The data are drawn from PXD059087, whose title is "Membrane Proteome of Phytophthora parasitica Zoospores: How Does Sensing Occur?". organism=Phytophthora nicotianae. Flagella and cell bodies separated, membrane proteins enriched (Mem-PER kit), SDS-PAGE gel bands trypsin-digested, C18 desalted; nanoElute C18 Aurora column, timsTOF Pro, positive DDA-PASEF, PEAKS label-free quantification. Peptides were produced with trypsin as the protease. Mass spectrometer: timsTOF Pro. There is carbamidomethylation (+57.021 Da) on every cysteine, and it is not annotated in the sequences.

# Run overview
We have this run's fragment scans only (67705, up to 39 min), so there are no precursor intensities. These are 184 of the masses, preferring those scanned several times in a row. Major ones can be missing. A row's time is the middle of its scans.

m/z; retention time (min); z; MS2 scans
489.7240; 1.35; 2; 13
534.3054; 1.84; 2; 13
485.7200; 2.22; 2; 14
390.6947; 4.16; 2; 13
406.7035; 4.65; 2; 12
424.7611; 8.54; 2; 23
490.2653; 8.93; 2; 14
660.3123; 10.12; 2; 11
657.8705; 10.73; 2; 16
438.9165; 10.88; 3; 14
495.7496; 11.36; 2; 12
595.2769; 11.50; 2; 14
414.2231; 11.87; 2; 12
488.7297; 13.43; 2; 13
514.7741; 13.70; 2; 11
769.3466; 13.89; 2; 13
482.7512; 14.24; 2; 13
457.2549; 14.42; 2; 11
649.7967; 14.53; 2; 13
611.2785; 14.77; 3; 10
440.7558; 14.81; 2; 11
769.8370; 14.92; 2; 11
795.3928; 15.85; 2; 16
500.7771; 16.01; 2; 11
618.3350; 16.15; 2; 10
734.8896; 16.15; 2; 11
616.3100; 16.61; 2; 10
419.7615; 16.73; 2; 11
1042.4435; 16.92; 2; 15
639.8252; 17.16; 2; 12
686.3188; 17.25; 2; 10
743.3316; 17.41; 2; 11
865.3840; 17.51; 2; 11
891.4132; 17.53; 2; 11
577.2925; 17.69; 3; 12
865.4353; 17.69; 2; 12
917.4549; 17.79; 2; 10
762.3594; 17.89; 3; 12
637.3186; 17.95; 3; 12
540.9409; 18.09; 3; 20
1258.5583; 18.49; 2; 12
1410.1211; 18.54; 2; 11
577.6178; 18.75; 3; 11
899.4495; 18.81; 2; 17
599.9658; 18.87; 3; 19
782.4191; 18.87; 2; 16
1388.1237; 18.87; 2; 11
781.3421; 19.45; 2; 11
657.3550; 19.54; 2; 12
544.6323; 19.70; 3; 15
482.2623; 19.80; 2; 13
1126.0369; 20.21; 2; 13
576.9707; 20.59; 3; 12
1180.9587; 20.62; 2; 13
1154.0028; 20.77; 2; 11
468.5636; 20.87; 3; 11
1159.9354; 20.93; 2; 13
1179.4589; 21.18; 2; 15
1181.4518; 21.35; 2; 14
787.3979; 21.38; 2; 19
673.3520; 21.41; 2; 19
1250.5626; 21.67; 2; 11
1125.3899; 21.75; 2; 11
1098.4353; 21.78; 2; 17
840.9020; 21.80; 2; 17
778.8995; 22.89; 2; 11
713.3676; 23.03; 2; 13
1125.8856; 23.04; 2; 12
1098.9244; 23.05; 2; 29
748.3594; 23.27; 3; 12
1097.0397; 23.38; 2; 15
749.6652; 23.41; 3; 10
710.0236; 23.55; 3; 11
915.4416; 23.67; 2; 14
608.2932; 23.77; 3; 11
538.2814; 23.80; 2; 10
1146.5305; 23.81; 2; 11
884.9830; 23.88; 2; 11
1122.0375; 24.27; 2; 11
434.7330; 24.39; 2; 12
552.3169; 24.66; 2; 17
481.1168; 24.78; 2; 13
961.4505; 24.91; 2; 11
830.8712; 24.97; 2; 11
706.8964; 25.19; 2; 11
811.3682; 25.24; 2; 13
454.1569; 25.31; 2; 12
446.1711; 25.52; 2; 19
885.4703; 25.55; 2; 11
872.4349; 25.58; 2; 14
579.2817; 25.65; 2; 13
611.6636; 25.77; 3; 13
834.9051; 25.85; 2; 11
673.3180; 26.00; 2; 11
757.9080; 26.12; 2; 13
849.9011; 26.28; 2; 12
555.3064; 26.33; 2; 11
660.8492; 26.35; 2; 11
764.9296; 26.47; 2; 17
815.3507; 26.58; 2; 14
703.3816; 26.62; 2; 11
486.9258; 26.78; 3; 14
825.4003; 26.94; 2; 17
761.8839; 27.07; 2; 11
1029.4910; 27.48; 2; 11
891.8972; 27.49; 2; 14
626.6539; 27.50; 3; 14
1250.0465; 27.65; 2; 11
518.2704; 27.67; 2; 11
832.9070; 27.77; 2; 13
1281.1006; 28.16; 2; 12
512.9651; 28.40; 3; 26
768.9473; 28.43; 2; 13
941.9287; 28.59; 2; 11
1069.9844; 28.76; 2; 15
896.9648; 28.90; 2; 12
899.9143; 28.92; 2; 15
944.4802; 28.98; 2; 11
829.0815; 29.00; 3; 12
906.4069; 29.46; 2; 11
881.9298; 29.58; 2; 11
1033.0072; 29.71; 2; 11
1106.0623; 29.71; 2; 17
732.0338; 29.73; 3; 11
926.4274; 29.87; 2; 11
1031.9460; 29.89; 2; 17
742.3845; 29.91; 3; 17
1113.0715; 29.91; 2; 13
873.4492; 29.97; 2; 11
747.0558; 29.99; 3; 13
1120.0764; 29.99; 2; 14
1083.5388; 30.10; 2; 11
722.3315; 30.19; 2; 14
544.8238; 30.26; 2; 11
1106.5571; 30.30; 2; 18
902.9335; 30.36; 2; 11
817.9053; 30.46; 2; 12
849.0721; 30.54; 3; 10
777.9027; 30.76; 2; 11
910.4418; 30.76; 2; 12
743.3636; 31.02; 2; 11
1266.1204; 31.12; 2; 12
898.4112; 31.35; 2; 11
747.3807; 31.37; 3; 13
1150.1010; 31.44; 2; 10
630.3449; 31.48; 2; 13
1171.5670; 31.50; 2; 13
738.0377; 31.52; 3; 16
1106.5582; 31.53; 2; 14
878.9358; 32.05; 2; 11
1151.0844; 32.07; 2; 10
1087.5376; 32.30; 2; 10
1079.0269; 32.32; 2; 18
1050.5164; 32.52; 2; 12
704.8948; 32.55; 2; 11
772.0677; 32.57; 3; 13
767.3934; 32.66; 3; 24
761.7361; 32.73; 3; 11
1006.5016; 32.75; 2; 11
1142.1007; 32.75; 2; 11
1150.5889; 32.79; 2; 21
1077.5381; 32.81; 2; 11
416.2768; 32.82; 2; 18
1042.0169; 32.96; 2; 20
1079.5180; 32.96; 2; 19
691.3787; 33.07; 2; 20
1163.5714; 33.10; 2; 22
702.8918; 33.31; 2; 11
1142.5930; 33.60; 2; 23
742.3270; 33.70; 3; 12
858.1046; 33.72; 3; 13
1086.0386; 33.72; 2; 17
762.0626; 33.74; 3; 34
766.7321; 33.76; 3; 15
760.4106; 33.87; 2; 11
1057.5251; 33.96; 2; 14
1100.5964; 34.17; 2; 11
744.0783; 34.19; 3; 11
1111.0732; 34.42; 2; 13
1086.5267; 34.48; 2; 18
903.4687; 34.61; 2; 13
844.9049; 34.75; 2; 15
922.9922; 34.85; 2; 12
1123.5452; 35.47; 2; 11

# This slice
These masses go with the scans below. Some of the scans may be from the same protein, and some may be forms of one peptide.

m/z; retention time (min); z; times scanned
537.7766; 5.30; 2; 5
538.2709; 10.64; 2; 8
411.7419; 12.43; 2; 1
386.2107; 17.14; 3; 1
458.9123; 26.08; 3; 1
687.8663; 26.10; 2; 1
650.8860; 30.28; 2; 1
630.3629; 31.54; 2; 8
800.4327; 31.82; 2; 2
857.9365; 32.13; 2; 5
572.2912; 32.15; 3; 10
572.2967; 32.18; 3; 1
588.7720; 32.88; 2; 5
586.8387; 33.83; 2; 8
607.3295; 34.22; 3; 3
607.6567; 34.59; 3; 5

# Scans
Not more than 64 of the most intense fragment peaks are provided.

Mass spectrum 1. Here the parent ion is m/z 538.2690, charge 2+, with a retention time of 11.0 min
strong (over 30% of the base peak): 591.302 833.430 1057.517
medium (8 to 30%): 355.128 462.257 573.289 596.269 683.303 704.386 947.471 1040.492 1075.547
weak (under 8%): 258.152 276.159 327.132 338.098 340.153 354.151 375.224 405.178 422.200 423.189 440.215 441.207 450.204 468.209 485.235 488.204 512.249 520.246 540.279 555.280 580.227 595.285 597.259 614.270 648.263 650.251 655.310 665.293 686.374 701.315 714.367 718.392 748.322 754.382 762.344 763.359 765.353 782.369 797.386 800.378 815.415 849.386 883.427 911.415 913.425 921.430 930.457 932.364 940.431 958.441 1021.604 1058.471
Labelled peaks: 276.159 y(2); 375.224 y(3); 462.257 y(4); 591.302 y(5); 704.386 y(6); 833.430 y(7); 947.471 y(8); 485.235 b(4); 614.270 b(5); 701.315 b(6); 800.378 b(7); 573.289 y(5)-H2O; 686.374 y(6)-H2O; 815.415 y(7)-H2O; 930.457 y(8)-NH3; 355.128 b(3)-NH3; 468.209 b(4)-NH3; 596.269 b(5)-H2O; 597.259 b(5)-NH3; 683.303 b(6)-H2O; 782.369 b(7)-H2O; 911.415 b(8)-H2O
Match: QNQ(+0.98)LESVEK (0.95)
Protein: ATP synthase F1, delta subunit (AM587_10004039, W2HKT2)

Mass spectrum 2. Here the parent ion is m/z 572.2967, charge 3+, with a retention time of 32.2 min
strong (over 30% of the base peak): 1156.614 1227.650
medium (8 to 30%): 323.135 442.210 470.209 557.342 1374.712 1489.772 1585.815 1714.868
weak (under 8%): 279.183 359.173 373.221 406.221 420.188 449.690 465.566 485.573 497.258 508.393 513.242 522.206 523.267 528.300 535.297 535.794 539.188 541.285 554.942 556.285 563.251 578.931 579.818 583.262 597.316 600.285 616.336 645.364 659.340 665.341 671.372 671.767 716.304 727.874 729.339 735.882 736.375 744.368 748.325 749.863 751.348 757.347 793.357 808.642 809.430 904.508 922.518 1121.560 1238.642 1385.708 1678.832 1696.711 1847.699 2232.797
Labelled peaks: 557.342 y(5); 809.430 y(7); 922.518 y(8); 535.297 y(9)(2+); 1156.614 y(10); 1227.650 y(11); 1374.712 y(12); 1585.815 y(14); 793.357 b(7); 904.508 y(8)-H2O; 735.882 y(13)-H2O(2+); 736.375 y(13)-NH3(2+); 323.135 b(3)-H2O; 470.209 b(4)-H2O; 513.242 b(9)-H2O(2+); 1714.868 precursor; 359.173 internal PNF; 420.188 internal NFAS
Match: EPNFASFLHDPTIAR (0.99)
Protein: ATP synthase F1, delta subunit (AM587_10004039, W2HKT2)

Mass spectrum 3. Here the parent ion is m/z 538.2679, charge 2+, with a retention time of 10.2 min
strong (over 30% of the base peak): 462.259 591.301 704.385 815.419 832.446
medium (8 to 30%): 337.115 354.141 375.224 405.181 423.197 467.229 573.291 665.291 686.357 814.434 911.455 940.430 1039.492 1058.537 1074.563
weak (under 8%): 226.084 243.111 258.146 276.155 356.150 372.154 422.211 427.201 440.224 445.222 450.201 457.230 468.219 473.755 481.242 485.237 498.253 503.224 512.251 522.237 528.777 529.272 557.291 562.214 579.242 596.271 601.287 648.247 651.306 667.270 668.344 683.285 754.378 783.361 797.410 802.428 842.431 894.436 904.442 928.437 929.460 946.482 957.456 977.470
The same precursor as scan 1. A modification may sit on another residue here, which would move the fragments between the two sites. Recurring here: that scan's b(4), y(2), y(3), y(4), y(5) and y(6).
Labelled peaks: 276.155 y(2); 375.224 y(3); 462.259 y(4); 591.301 y(5); 704.385 y(6); 832.446 y(7); 946.482 y(8); 473.755 y(8)(2+); 372.154 b(3); 485.237 b(4); 258.146 y(2)-H2O; 445.222 y(4)-NH3; 573.291 y(5)-H2O; 814.434 y(7)-H2O; 815.419 y(7)-NH3; 929.460 y(8)-NH3; 226.084 b(2)-H2O; 354.141 b(3)-H2O; 467.229 b(4)-H2O; 596.271 b(5)-H2O; 783.361 b(7)-NH3; 529.272 precursor-H2O(2+); 243.111 internal NQ
Match: Q(+0.98)NQLESVEK (0.98)
Protein: ATP synthase F1, delta subunit (AM587_10004039, W2HKT2)

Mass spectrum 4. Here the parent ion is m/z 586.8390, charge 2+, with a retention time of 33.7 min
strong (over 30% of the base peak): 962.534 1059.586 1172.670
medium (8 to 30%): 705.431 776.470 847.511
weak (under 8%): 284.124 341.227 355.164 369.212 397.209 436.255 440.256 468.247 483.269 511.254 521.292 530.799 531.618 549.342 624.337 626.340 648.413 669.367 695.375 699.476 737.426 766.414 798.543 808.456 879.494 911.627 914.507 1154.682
Labelled peaks: 436.255 y(4); 549.342 y(5); 648.413 y(6); 705.431 y(7); 776.470 y(8); 847.511 y(9); 962.534 y(10); 1059.586 y(11); 397.209 b(4); 468.247 b(5); 624.337 b(7); 737.426 b(8); 808.456 b(9); 879.494 b(10); 521.292 y(11)-H2O(2+); 369.212 a(4); 1172.670 precursor; 284.124 internal PDA; 355.164 internal PDAA; 511.254 internal PDAAGV
Match: LPDAAGVIAAFK (0.99)
Protein: ATP synthase F1, delta subunit (AM587_10004039, W2HKT2)

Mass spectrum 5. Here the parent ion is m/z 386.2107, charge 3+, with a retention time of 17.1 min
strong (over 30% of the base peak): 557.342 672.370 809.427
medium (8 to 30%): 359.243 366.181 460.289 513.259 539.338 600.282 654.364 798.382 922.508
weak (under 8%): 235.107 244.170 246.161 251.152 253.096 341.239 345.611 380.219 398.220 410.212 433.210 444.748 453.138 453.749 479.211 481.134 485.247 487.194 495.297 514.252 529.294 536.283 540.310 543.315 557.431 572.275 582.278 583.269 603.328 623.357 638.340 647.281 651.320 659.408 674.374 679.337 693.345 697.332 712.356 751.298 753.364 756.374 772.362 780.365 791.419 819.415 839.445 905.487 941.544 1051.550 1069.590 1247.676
Against scan 2, the neutral mass is about 558.26 Da lighter. Recurring here: that scan's y(5), y(7) and y(8).
Labelled peaks: 359.243 y(3); 460.289 y(4); 557.342 y(5); 672.370 y(6); 809.427 y(7); 922.508 y(8); 1069.590 y(9); 235.107 b(2); 485.247 b(4); 600.282 b(5); 697.332 b(6); 798.382 b(7); 539.338 y(5)-H2O; 540.310 y(5)-NH3; 654.364 y(6)-H2O; 791.419 y(7)-H2O; 905.487 y(8)-NH3; 1051.550 y(9)-H2O; 582.278 b(5)-H2O; 780.365 b(7)-H2O; 251.152 internal LH; 253.096 internal HD; 366.181 internal LHD; 398.220 internal FLH
Match: SFLHDPTIAR (0.99)
Protein: ATP synthase F1, delta subunit (AM587_10004039, W2HKT2)

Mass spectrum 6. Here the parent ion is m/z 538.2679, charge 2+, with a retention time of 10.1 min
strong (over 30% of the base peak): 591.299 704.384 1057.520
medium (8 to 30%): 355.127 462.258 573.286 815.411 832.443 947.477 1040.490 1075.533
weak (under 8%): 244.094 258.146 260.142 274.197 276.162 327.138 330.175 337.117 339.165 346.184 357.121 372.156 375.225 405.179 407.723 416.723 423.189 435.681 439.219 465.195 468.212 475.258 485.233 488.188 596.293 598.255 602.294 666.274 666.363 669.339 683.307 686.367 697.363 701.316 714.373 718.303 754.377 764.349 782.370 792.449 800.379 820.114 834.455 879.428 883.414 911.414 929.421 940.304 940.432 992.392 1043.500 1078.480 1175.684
The same precursor as scan 3 and at about the same time. A modification may sit on another residue here, which would move the fragments between the two sites. Recurring here: scan 3's b(3), b(4), y(3), y(4), y(5), y(6) and y(7).
Labelled peaks: 375.225 y(3); 462.258 y(4); 591.299 y(5); 704.384 y(6); 832.443 y(7); 416.723 y(7)(2+); 947.477 y(8); 244.094 b(2); 372.156 b(3); 485.233 b(4); 701.316 b(6); 800.379 b(7); 929.421 b(8); 258.146 y(2)-H2O; 573.286 y(5)-H2O; 686.367 y(6)-H2O; 815.411 y(7)-NH3; 407.723 y(7)-H2O(2+); 355.127 b(3)-NH3; 468.212 b(4)-NH3; 683.307 b(6)-H2O; 782.370 b(7)-H2O; 911.414 b(8)-H2O; 1075.533 precursor
Match: QN(+0.98)QLESVEK (0.95)
Protein: ATP synthase F1, delta subunit (AM587_10004039, W2HKT2)

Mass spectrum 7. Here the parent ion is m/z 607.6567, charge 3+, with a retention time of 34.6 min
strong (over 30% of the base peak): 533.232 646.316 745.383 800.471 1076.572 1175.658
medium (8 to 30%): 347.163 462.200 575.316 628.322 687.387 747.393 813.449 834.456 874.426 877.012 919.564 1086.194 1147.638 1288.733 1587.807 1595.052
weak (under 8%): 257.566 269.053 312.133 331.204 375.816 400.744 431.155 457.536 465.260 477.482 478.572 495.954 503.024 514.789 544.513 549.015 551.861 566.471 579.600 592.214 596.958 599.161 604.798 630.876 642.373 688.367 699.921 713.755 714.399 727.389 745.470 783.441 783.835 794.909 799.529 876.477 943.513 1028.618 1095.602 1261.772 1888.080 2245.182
Labelled peaks: 347.163 y(3); 462.200 y(4); 533.232 y(5); 646.316 y(6); 745.383 y(7); 874.426 y(8); 687.387 b(7); 800.471 b(8); 400.744 b(8)(2+); 1076.572 b(10); 1175.658 b(11); 1288.733 b(12); 783.441 b(8)-NH3; 465.260 b(9)-H2O(2+)
Match: FSKPVAGLFEVLADN(+0.98)GR (0.90)
Protein: ATP synthase F1, delta subunit (AM587_10004039, W2HKT2)

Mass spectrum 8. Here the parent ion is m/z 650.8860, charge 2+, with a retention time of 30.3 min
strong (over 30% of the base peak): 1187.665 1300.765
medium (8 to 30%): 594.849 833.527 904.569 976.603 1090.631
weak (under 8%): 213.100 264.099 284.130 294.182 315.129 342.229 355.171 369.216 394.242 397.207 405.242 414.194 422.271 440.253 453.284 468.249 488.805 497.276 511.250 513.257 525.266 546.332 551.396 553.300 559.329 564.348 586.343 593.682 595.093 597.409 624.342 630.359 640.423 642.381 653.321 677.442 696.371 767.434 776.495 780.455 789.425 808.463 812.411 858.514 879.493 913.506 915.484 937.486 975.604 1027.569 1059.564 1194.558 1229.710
Against scan 4, this peptide measures about 128.09 Da heavier. The peaks in common include that scan's b(4), b(5), b(7), b(9) and b(10). Shifted by that mass: that scan's y(4) to 564.348 (y(5) here), y(5) to 677.442 (y(6) here), y(6) to 776.495 (y(7) here), y(7) to 833.527 (y(8) here), y(8) to 904.569 (y(9) here).
Labelled peaks: 422.271 y(3); 564.348 y(5); 677.442 y(6); 776.495 y(7); 833.527 y(8); 904.569 y(9); 975.604 y(10); 1090.631 y(11); 1187.665 y(12); 397.207 b(4); 468.249 b(5); 525.266 b(6); 624.342 b(7); 808.463 b(9); 879.493 b(10); 405.242 y(3)-NH3; 369.216 a(4); 440.253 a(5); 497.276 a(6); 642.381 precursor-NH3(2+); 1300.765 precursor; 315.129 internal DAAG; 511.250 internal PDAAGV
Match: LPDAAGVIAAFKK (0.99)
Protein: ATP synthase F1, delta subunit (AM587_10004039, W2HKT2)

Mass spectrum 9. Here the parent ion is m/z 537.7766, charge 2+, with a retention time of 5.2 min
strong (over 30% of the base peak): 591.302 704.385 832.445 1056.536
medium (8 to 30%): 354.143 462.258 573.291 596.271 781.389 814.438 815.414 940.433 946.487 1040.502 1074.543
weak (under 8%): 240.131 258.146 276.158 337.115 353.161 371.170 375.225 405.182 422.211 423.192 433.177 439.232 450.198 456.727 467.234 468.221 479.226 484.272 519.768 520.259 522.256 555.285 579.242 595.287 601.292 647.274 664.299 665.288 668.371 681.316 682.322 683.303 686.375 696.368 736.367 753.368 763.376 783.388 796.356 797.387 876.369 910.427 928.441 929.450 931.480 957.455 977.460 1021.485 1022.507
Against scan 3, the neutral mass is about 0.98 Da lighter. The peaks in common include that scan's y(2), y(3), y(4), y(5), y(6), y(7) and y(8). Moved by the same mass: scan 3's b(3) to 371.170.
Labelled peaks: 276.158 y(2); 375.225 y(3); 462.258 y(4); 591.302 y(5); 704.385 y(6); 832.445 y(7); 946.487 y(8); 371.170 b(3); 928.441 b(8); 258.146 y(2)-H2O; 573.291 y(5)-H2O; 686.375 y(6)-H2O; 814.438 y(7)-H2O; 815.414 y(7)-NH3; 353.161 b(3)-H2O; 354.143 b(3)-NH3; 595.287 b(5)-H2O; 596.271 b(5)-NH3; 682.322 b(6)-H2O; 683.303 b(6)-NH3; 781.389 b(7)-H2O; 910.427 b(8)-H2O; 1074.543 precursor
Match: QNQLESVEK (0.99)
Protein: ATP synthase F1, delta subunit (AM587_10004039, W2HKT2)

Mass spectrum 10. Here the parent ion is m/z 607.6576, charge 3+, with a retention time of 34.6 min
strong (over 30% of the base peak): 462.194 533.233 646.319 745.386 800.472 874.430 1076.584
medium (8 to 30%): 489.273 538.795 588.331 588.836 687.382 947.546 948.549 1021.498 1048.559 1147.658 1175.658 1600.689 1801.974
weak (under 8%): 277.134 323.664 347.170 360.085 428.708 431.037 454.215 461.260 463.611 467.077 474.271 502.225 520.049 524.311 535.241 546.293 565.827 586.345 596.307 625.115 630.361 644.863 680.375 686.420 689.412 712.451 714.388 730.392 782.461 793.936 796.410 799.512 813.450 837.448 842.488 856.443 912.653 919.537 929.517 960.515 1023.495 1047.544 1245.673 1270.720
The same precursor as scan 7 and at about the same time. Shared peaks include scan 7's b(10), b(11), y(3), y(4), y(5), y(6), y(7) and y(8).
Labelled peaks: 347.170 y(3); 462.194 y(4); 533.233 y(5); 646.319 y(6); 323.664 y(6)(2+); 745.386 y(7); 874.430 y(8); 1021.498 y(9); 596.307 y(11)(2+); 793.936 y(15)(2+); 837.448 y(16)(2+); 630.361 b(6); 687.382 b(7); 800.472 b(8); 947.546 b(9); 474.271 b(9)(2+); 1076.584 b(10); 538.795 b(10)(2+); 1175.658 b(11); 588.331 b(11)(2+); 644.863 b(12)(2+); 428.708 y(8)-H2O(2+); 782.461 b(8)-H2O; 929.517 b(9)-H2O; 1270.720 b(12)-H2O; 1147.658 a(11); 489.273 internal LFEV; 948.549 b(9) M+1
Match: FSKPVAGLFEVLADN(+0.98)GR (0.95)
Protein: ATP synthase F1, delta subunit (AM587_10004039, W2HKT2)

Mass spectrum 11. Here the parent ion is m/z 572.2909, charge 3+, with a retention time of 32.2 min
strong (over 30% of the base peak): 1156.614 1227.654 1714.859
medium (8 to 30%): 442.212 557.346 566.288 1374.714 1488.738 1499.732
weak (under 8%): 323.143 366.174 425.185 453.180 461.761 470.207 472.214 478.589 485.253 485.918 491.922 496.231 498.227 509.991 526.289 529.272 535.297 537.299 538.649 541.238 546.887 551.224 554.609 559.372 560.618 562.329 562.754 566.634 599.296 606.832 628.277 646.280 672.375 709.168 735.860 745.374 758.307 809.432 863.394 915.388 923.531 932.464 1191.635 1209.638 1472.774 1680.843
Same precursor as scan 2 and at about the same time. Recurring here: that scan's y(5), y(7), y(9)(2+), y(10), y(11) and y(12).
Labelled peaks: 557.346 y(5); 672.375 y(6); 809.432 y(7); 461.761 y(8)(2+); 535.297 y(9)(2+); 1156.614 y(10); 1227.654 y(11); 1374.714 y(12); 1488.738 y(13); 646.280 b(6); 526.289 y(9)-H2O(2+); 1209.638 y(11)-H2O; 470.207 b(4)-H2O; 541.238 b(5)-H2O; 628.277 b(6)-H2O; 566.288 precursor-H2O(3+); 1714.859 precursor; 485.253 internal SFLH
Match: EPNFASFLHDPTIAR (0.99)
Protein: ATP synthase F1, delta subunit (AM587_10004039, W2HKT2)

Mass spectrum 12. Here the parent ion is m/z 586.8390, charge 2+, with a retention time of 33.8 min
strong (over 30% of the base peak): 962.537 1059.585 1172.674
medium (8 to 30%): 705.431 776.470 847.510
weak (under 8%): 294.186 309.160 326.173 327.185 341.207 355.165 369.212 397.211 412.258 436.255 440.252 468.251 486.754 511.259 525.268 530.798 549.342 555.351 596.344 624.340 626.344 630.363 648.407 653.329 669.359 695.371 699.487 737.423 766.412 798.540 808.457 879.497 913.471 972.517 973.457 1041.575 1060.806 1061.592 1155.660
The same precursor as scan 4 and at about the same time. The peaks in common include that scan's y(4), y(5), y(6), y(7), y(8), y(9), y(10) and y(11).
Labelled peaks: 294.186 y(2); 436.255 y(4); 549.342 y(5); 648.407 y(6); 705.431 y(7); 776.470 y(8); 847.510 y(9); 962.537 y(10); 1059.585 y(11); 326.173 b(3); 397.211 b(4); 468.251 b(5); 525.268 b(6); 624.340 b(7); 737.423 b(8); 808.457 b(9); 879.497 b(10); 1041.575 y(11)-H2O; 369.212 a(4); 440.252 a(5); 596.344 a(7); 1172.674 precursor; 355.165 internal PDAA
Match: LPDAAGVIAAFK (0.99)
Protein: ATP synthase F1, delta subunit (AM587_10004039, W2HKT2)

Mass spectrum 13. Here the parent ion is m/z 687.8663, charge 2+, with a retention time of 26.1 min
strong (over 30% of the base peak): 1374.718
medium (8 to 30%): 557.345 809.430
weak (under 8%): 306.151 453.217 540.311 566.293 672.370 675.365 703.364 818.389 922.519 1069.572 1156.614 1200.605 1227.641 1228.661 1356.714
Compared with scan 5, the neutral mass is about 218.11 Da heavier. Shared peaks include that scan's y(5), y(6), y(7), y(8) and y(9). Shifted by that mass: that scan's b(2) to 453.217 (b(4) here), b(4) to 703.364 (b(6) here), b(5) to 818.389 (b(7) here).
Labelled peaks: 557.345 y(5); 672.370 y(6); 809.430 y(7); 922.519 y(8); 1069.572 y(9); 1156.614 y(10); 1227.641 y(11); 453.217 b(4); 566.293 b(5); 703.364 b(6); 818.389 b(7); 1200.605 b(11); 540.311 y(5)-NH3; 675.365 a(6); 1374.718 precursor
Match: FASFLHDPTIAR (0.99)
Protein: ATP synthase F1, delta subunit (AM587_10004039, W2HKT2)

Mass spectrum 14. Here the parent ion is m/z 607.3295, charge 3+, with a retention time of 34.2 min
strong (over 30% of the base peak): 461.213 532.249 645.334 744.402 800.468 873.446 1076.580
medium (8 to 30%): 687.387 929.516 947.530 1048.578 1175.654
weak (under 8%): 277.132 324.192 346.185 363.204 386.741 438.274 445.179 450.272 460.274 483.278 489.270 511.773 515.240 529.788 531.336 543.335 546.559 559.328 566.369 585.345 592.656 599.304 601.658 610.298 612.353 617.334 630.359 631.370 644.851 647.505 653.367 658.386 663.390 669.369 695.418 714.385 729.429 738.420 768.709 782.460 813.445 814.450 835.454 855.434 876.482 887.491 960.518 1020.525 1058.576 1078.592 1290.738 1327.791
Against scan 7, the neutral mass is about 0.98 Da lighter. The peaks in common include scan 7's b(7), b(8), b(10) and b(11). Shifted by that mass: scan 7's y(3) to 346.185, y(4) to 461.213, y(5) to 532.249, y(6) to 645.334, y(7) to 744.402.
Labelled peaks: 346.185 y(3); 461.213 y(4); 532.249 y(5); 645.334 y(6); 744.402 y(7); 873.446 y(8); 1020.525 y(9); 363.204 b(3); 559.328 b(5); 630.359 b(6); 687.387 b(7); 800.468 b(8); 947.530 b(9); 1076.580 b(10); 1175.654 b(11); 855.434 y(8)-H2O; 612.353 b(6)-H2O; 669.369 b(7)-H2O; 782.460 b(8)-H2O; 929.516 b(9)-H2O; 1058.576 b(10)-H2O; 529.788 b(10)-H2O(2+); 601.658 precursor-NH3(3+); 438.274 internal PVAGL; 489.270 internal LFEV; 585.345 internal PVAGLF
Match: FSKPVAGLFEVLADNGR (0.99)
Protein: ATP synthase F1, delta subunit (AM587_10004039, W2HKT2)

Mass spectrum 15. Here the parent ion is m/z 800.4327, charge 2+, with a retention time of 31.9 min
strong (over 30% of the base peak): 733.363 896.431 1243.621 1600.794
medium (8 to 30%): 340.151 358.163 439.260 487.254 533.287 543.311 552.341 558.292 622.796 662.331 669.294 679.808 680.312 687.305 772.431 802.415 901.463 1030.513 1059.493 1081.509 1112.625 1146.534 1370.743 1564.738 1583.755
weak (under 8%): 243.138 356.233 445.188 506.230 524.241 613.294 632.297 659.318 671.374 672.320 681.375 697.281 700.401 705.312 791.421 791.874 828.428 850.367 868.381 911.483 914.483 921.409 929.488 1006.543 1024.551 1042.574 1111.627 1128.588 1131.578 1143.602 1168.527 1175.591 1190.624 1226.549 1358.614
Labelled peaks: 487.254 y(4); 558.292 y(5); 671.374 y(6); 772.431 y(7); 901.463 y(8); 1030.513 y(9); 1143.602 y(10); 243.138 b(2); 828.428 b(7); 929.488 b(8); 1042.574 b(9); 1370.743 b(12); 439.260 b(4)-H2O; 552.341 b(5)-H2O; 681.375 b(6)-H2O; 911.483 b(8)-H2O; 1024.551 b(9)-H2O; 791.421 precursor-H2O(2+)
Match: ELLTIEETIAKEPN (0.99)
Protein: ATP synthase F1, delta subunit (AM587_10004039, W2HKT2)

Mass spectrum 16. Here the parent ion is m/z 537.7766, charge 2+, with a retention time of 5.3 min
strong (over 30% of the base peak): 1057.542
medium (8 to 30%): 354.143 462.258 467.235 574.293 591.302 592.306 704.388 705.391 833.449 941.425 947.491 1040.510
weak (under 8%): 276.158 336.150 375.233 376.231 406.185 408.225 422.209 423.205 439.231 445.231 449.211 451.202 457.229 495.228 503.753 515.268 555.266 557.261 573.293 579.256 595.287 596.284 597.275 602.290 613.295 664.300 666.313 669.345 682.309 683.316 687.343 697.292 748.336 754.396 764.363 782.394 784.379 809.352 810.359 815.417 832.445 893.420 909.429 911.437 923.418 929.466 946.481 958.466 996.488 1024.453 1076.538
Same precursor as scan 9 and at about the same time. Shared peaks include that scan's y(2), y(4), y(5), y(6), y(7) and y(8).
Labelled peaks: 276.158 y(2); 462.258 y(4); 591.302 y(5); 704.388 y(6); 832.445 y(7); 946.481 y(8); 613.295 b(5); 445.231 y(4)-NH3; 573.293 y(5)-H2O; 815.417 y(7)-NH3; 929.466 y(8)-NH3; 354.143 b(3)-NH3; 595.287 b(5)-H2O; 682.309 b(6)-H2O
Match: QNQLESVEK (0.99)
Protein: ATP synthase F1, delta subunit (AM587_10004039, W2HKT2)

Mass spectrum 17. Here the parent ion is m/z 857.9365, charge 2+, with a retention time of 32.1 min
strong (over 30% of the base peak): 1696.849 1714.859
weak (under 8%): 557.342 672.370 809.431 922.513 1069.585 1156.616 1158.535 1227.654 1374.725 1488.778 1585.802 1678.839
The same neutral mass as scan 11, at another charge and at about the same time. Shared peaks include that scan's y(5), y(6), y(7), y(10), y(11) and y(12).
Labelled peaks: 557.342 y(5); 672.370 y(6); 809.431 y(7); 922.513 y(8); 1069.585 y(9); 1156.616 y(10); 1227.654 y(11); 1374.725 y(12); 1488.778 y(13); 1158.535 b(10); 1714.859 precursor
Match: EPNFASFLHDPTIAR (0.99)
Protein: ATP synthase F1, delta subunit (AM587_10004039, W2HKT2)

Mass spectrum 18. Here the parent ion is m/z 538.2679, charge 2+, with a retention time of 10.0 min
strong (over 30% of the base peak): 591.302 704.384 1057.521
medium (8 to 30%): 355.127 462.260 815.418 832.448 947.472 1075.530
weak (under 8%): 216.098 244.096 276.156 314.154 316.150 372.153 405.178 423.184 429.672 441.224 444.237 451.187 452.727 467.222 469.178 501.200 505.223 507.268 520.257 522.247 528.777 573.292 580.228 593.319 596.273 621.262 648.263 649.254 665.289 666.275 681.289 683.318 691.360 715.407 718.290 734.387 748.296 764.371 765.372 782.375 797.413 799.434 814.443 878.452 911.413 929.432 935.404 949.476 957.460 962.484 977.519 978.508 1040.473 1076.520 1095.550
The same precursor as scan 3 and at about the same time. A modification may sit on another residue here, which would move the fragments between the two sites. The peaks in common include scan 3's b(3), y(2), y(4), y(5), y(6) and y(7).
Labelled peaks: 276.156 y(2); 462.260 y(4); 591.302 y(5); 704.384 y(6); 832.448 y(7); 947.472 y(8); 244.096 b(2); 372.153 b(3); 929.432 b(8); 573.292 y(5)-H2O; 814.443 y(7)-H2O; 815.418 y(7)-NH3; 355.127 b(3)-NH3; 467.222 b(4)-H2O; 596.273 b(5)-H2O; 782.375 b(7)-H2O; 911.413 b(8)-H2O; 216.098 a(2); 1075.530 precursor; 316.150 internal ESV
Match: QN(+0.98)QLESVEK (0.90) or Q(+0.98)NQLESVEK (0.05)
Localization is not certain.
Protein: ATP synthase F1, delta subunit (AM587_10004039, W2HKT2)

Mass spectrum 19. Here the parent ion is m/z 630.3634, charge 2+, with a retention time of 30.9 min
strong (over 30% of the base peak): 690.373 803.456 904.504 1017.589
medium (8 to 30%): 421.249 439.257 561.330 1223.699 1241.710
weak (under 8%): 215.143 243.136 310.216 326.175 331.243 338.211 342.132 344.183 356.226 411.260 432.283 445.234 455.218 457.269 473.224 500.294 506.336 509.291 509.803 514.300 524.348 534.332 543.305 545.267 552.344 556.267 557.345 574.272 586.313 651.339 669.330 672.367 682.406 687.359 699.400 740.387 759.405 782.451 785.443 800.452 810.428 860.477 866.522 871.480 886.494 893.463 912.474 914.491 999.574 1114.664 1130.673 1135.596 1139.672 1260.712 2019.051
Relative to scan 15, the neutral mass is about 340.14 Da lighter. Shared peaks include that scan's b(2). Shifted by that mass: that scan's y(7) to 432.283 (y(4) here), y(8) to 561.330 (y(5) here), y(9) to 690.373 (y(6) here), y(10) to 803.456 (y(7) here).
Labelled peaks: 432.283 y(4); 561.330 y(5); 690.373 y(6); 803.456 y(7); 904.504 y(8); 1017.589 y(9); 509.291 y(9)(2+); 1130.673 y(10); 243.136 b(2); 356.226 b(3); 457.269 b(4); 699.400 b(6); 672.367 y(6)-H2O; 785.443 y(7)-H2O; 886.494 y(8)-H2O; 999.574 y(9)-H2O; 500.294 y(9)-H2O(2+); 338.211 b(3)-H2O; 439.257 b(4)-H2O; 552.344 b(5)-H2O; 810.428 b(7)-H2O; 215.143 a(2); 326.175 internal TIE-H2O; 344.183 internal TIE; 473.224 internal TIEE
Match: ELLTIEETIAK (0.99)
Protein: ATP synthase F1, delta subunit (AM587_10004039, W2HKT2)

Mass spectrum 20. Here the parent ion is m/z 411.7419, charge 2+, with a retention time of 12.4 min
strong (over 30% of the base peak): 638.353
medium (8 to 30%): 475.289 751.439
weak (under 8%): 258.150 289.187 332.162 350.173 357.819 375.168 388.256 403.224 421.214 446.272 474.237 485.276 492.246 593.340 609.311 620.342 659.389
Labelled peaks: 289.187 y(3); 388.256 y(4); 475.289 y(5); 638.353 y(6); 751.439 y(7); 620.342 y(6)-H2O; 403.224 precursor-NH3(2+); 332.162 internal YSV-H2O; 350.173 internal YSV
Match: ALYSVAAK (0.99)
Protein: ATP synthase F1, delta subunit (AM587_10004039, W2HKT2)

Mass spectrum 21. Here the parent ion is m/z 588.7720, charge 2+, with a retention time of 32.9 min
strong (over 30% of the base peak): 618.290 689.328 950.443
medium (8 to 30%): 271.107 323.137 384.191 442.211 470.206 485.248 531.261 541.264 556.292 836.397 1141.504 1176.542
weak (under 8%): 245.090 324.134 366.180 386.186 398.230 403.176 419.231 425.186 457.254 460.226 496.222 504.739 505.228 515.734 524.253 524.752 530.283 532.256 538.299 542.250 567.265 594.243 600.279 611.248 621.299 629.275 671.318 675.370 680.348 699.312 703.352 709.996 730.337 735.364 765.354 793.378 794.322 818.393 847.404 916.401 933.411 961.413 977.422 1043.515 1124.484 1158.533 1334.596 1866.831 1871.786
Compared with scan 11, the neutral mass is about 538.32 Da lighter. Shifted by that mass: scan 11's y(7) to 271.107 (y(2) here), y(10) to 618.290 (y(5) here), y(11) to 689.328 (y(6) here), y(12) to 836.397 (y(7) here).
Labelled peaks: 271.107 y(2); 384.191 y(3); 531.261 y(4); 618.290 y(5); 689.328 y(6); 836.397 y(7); 950.443 y(8); 524.253 y(9)(2+); 1043.515 b(9); 366.180 y(3)-H2O; 600.279 y(5)-H2O; 671.318 y(6)-H2O; 818.393 y(7)-H2O; 933.411 y(8)-NH3; 515.734 y(9)-NH3(2+); 323.137 b(3)-H2O; 470.206 b(4)-H2O; 1176.542 precursor; 419.231 internal ASFL
Match: EPNFASFLHD (0.99)
Protein: ATP synthase F1, delta subunit (AM587_10004039, W2HKT2)

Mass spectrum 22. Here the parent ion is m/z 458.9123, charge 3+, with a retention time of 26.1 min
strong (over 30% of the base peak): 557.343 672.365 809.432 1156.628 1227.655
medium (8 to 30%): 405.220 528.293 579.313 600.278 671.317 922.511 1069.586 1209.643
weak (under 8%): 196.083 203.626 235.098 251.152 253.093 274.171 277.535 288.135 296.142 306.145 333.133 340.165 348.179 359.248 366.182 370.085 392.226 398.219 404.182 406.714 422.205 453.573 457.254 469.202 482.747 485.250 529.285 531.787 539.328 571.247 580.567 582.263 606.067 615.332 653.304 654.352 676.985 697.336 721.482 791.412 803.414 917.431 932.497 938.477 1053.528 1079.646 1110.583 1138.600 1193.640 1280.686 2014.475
Same neutral mass as scan 13, at another charge and at about the same time. Recurring here: scan 13's y(5), y(6), y(7), y(8), y(9), y(10) and y(11).
Labelled peaks: 359.248 y(3); 557.343 y(5); 672.365 y(6); 809.432 y(7); 405.220 y(7)(2+); 922.511 y(8); 1069.586 y(9); 1156.628 y(10); 1227.655 y(11); 306.145 b(3); 539.328 y(5)-H2O; 654.352 y(6)-H2O; 791.412 y(7)-H2O; 1138.600 y(10)-H2O; 1209.643 y(11)-H2O; 288.135 b(3)-H2O; 251.152 internal LH; 253.093 internal HD; 366.182 internal LHD; 398.219 internal FLH; 485.250 internal SFLH
Match: FASFLHDPTIAR (0.99)
Protein: ATP synthase F1, delta subunit (AM587_10004039, W2HKT2)

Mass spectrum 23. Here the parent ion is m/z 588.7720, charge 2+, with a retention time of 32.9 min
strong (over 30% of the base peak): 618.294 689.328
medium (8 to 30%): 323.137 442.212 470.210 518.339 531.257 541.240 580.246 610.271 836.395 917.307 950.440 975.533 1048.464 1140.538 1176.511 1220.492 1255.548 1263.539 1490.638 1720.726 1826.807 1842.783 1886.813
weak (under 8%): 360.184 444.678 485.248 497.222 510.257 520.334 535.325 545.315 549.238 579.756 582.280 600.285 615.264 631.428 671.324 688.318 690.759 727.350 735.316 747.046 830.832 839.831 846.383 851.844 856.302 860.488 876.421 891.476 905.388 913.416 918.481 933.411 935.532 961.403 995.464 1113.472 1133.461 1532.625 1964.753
Same precursor as scan 21 and at about the same time. Recurring here: that scan's y(4), y(5), y(6), y(7) and y(8).
Labelled peaks: 531.257 y(4); 618.294 y(5); 689.328 y(6); 836.395 y(7); 950.440 y(8); 600.285 y(5)-H2O; 671.324 y(6)-H2O; 933.411 y(8)-NH3; 323.137 b(3)-H2O; 470.210 b(4)-H2O; 541.240 b(5)-H2O
Match: EPNFASFLHD (0.99)
Protein: ATP synthase F1, delta subunit (AM587_10004039, W2HKT2)

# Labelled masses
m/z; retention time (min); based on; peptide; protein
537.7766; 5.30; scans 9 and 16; QNQLESVEK; ATP synthase F1, delta subunit (W2HKT2)
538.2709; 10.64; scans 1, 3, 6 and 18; Q(+0.98)NQLESVEK; ATP synthase F1, delta subunit (W2HKT2)
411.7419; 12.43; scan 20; ALYSVAAK; ATP synthase F1, delta subunit (W2HKT2)
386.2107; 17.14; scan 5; SFLHDPTIAR; ATP synthase F1, delta subunit (W2HKT2)
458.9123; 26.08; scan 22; FASFLHDPTIAR; ATP synthase F1, delta subunit (W2HKT2)
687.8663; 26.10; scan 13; FASFLHDPTIAR; ATP synthase F1, delta subunit (W2HKT2)
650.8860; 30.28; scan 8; LPDAAGVIAAFKK; ATP synthase F1, delta subunit (W2HKT2)
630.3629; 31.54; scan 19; ELLTIEETIAK; ATP synthase F1, delta subunit (W2HKT2)
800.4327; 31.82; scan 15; ELLTIEETIAKEPN; ATP synthase F1, delta subunit (W2HKT2)
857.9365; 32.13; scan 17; EPNFASFLHDPTIAR; ATP synthase F1, delta subunit (W2HKT2)
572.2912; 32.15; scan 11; EPNFASFLHDPTIAR; ATP synthase F1, delta subunit (W2HKT2)
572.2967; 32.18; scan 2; EPNFASFLHDPTIAR; ATP synthase F1, delta subunit (W2HKT2)
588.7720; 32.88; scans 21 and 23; EPNFASFLHD; ATP synthase F1, delta subunit (W2HKT2)
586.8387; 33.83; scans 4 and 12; LPDAAGVIAAFK; ATP synthase F1, delta subunit (W2HKT2)
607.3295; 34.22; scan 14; FSKPVAGLFEVLADNGR; ATP synthase F1, delta subunit (W2HKT2)
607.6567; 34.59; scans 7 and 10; FSKPVAGLFEVLADN(+0.98)GR; ATP synthase F1, delta subunit (W2HKT2)

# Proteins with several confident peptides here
- Scans 1, 2, 3, 4, 5, 6, 7, 8, 9, 10, 11, 12, 13, 14, 15, 16, 17, 18, 19, 20, 21, 22 and 23: 11 peptides of ATP synthase F1, delta subunit (AM587_10004039, W2HKT2). These scans cover residues 59-101 and 117-146 of its 231 residues.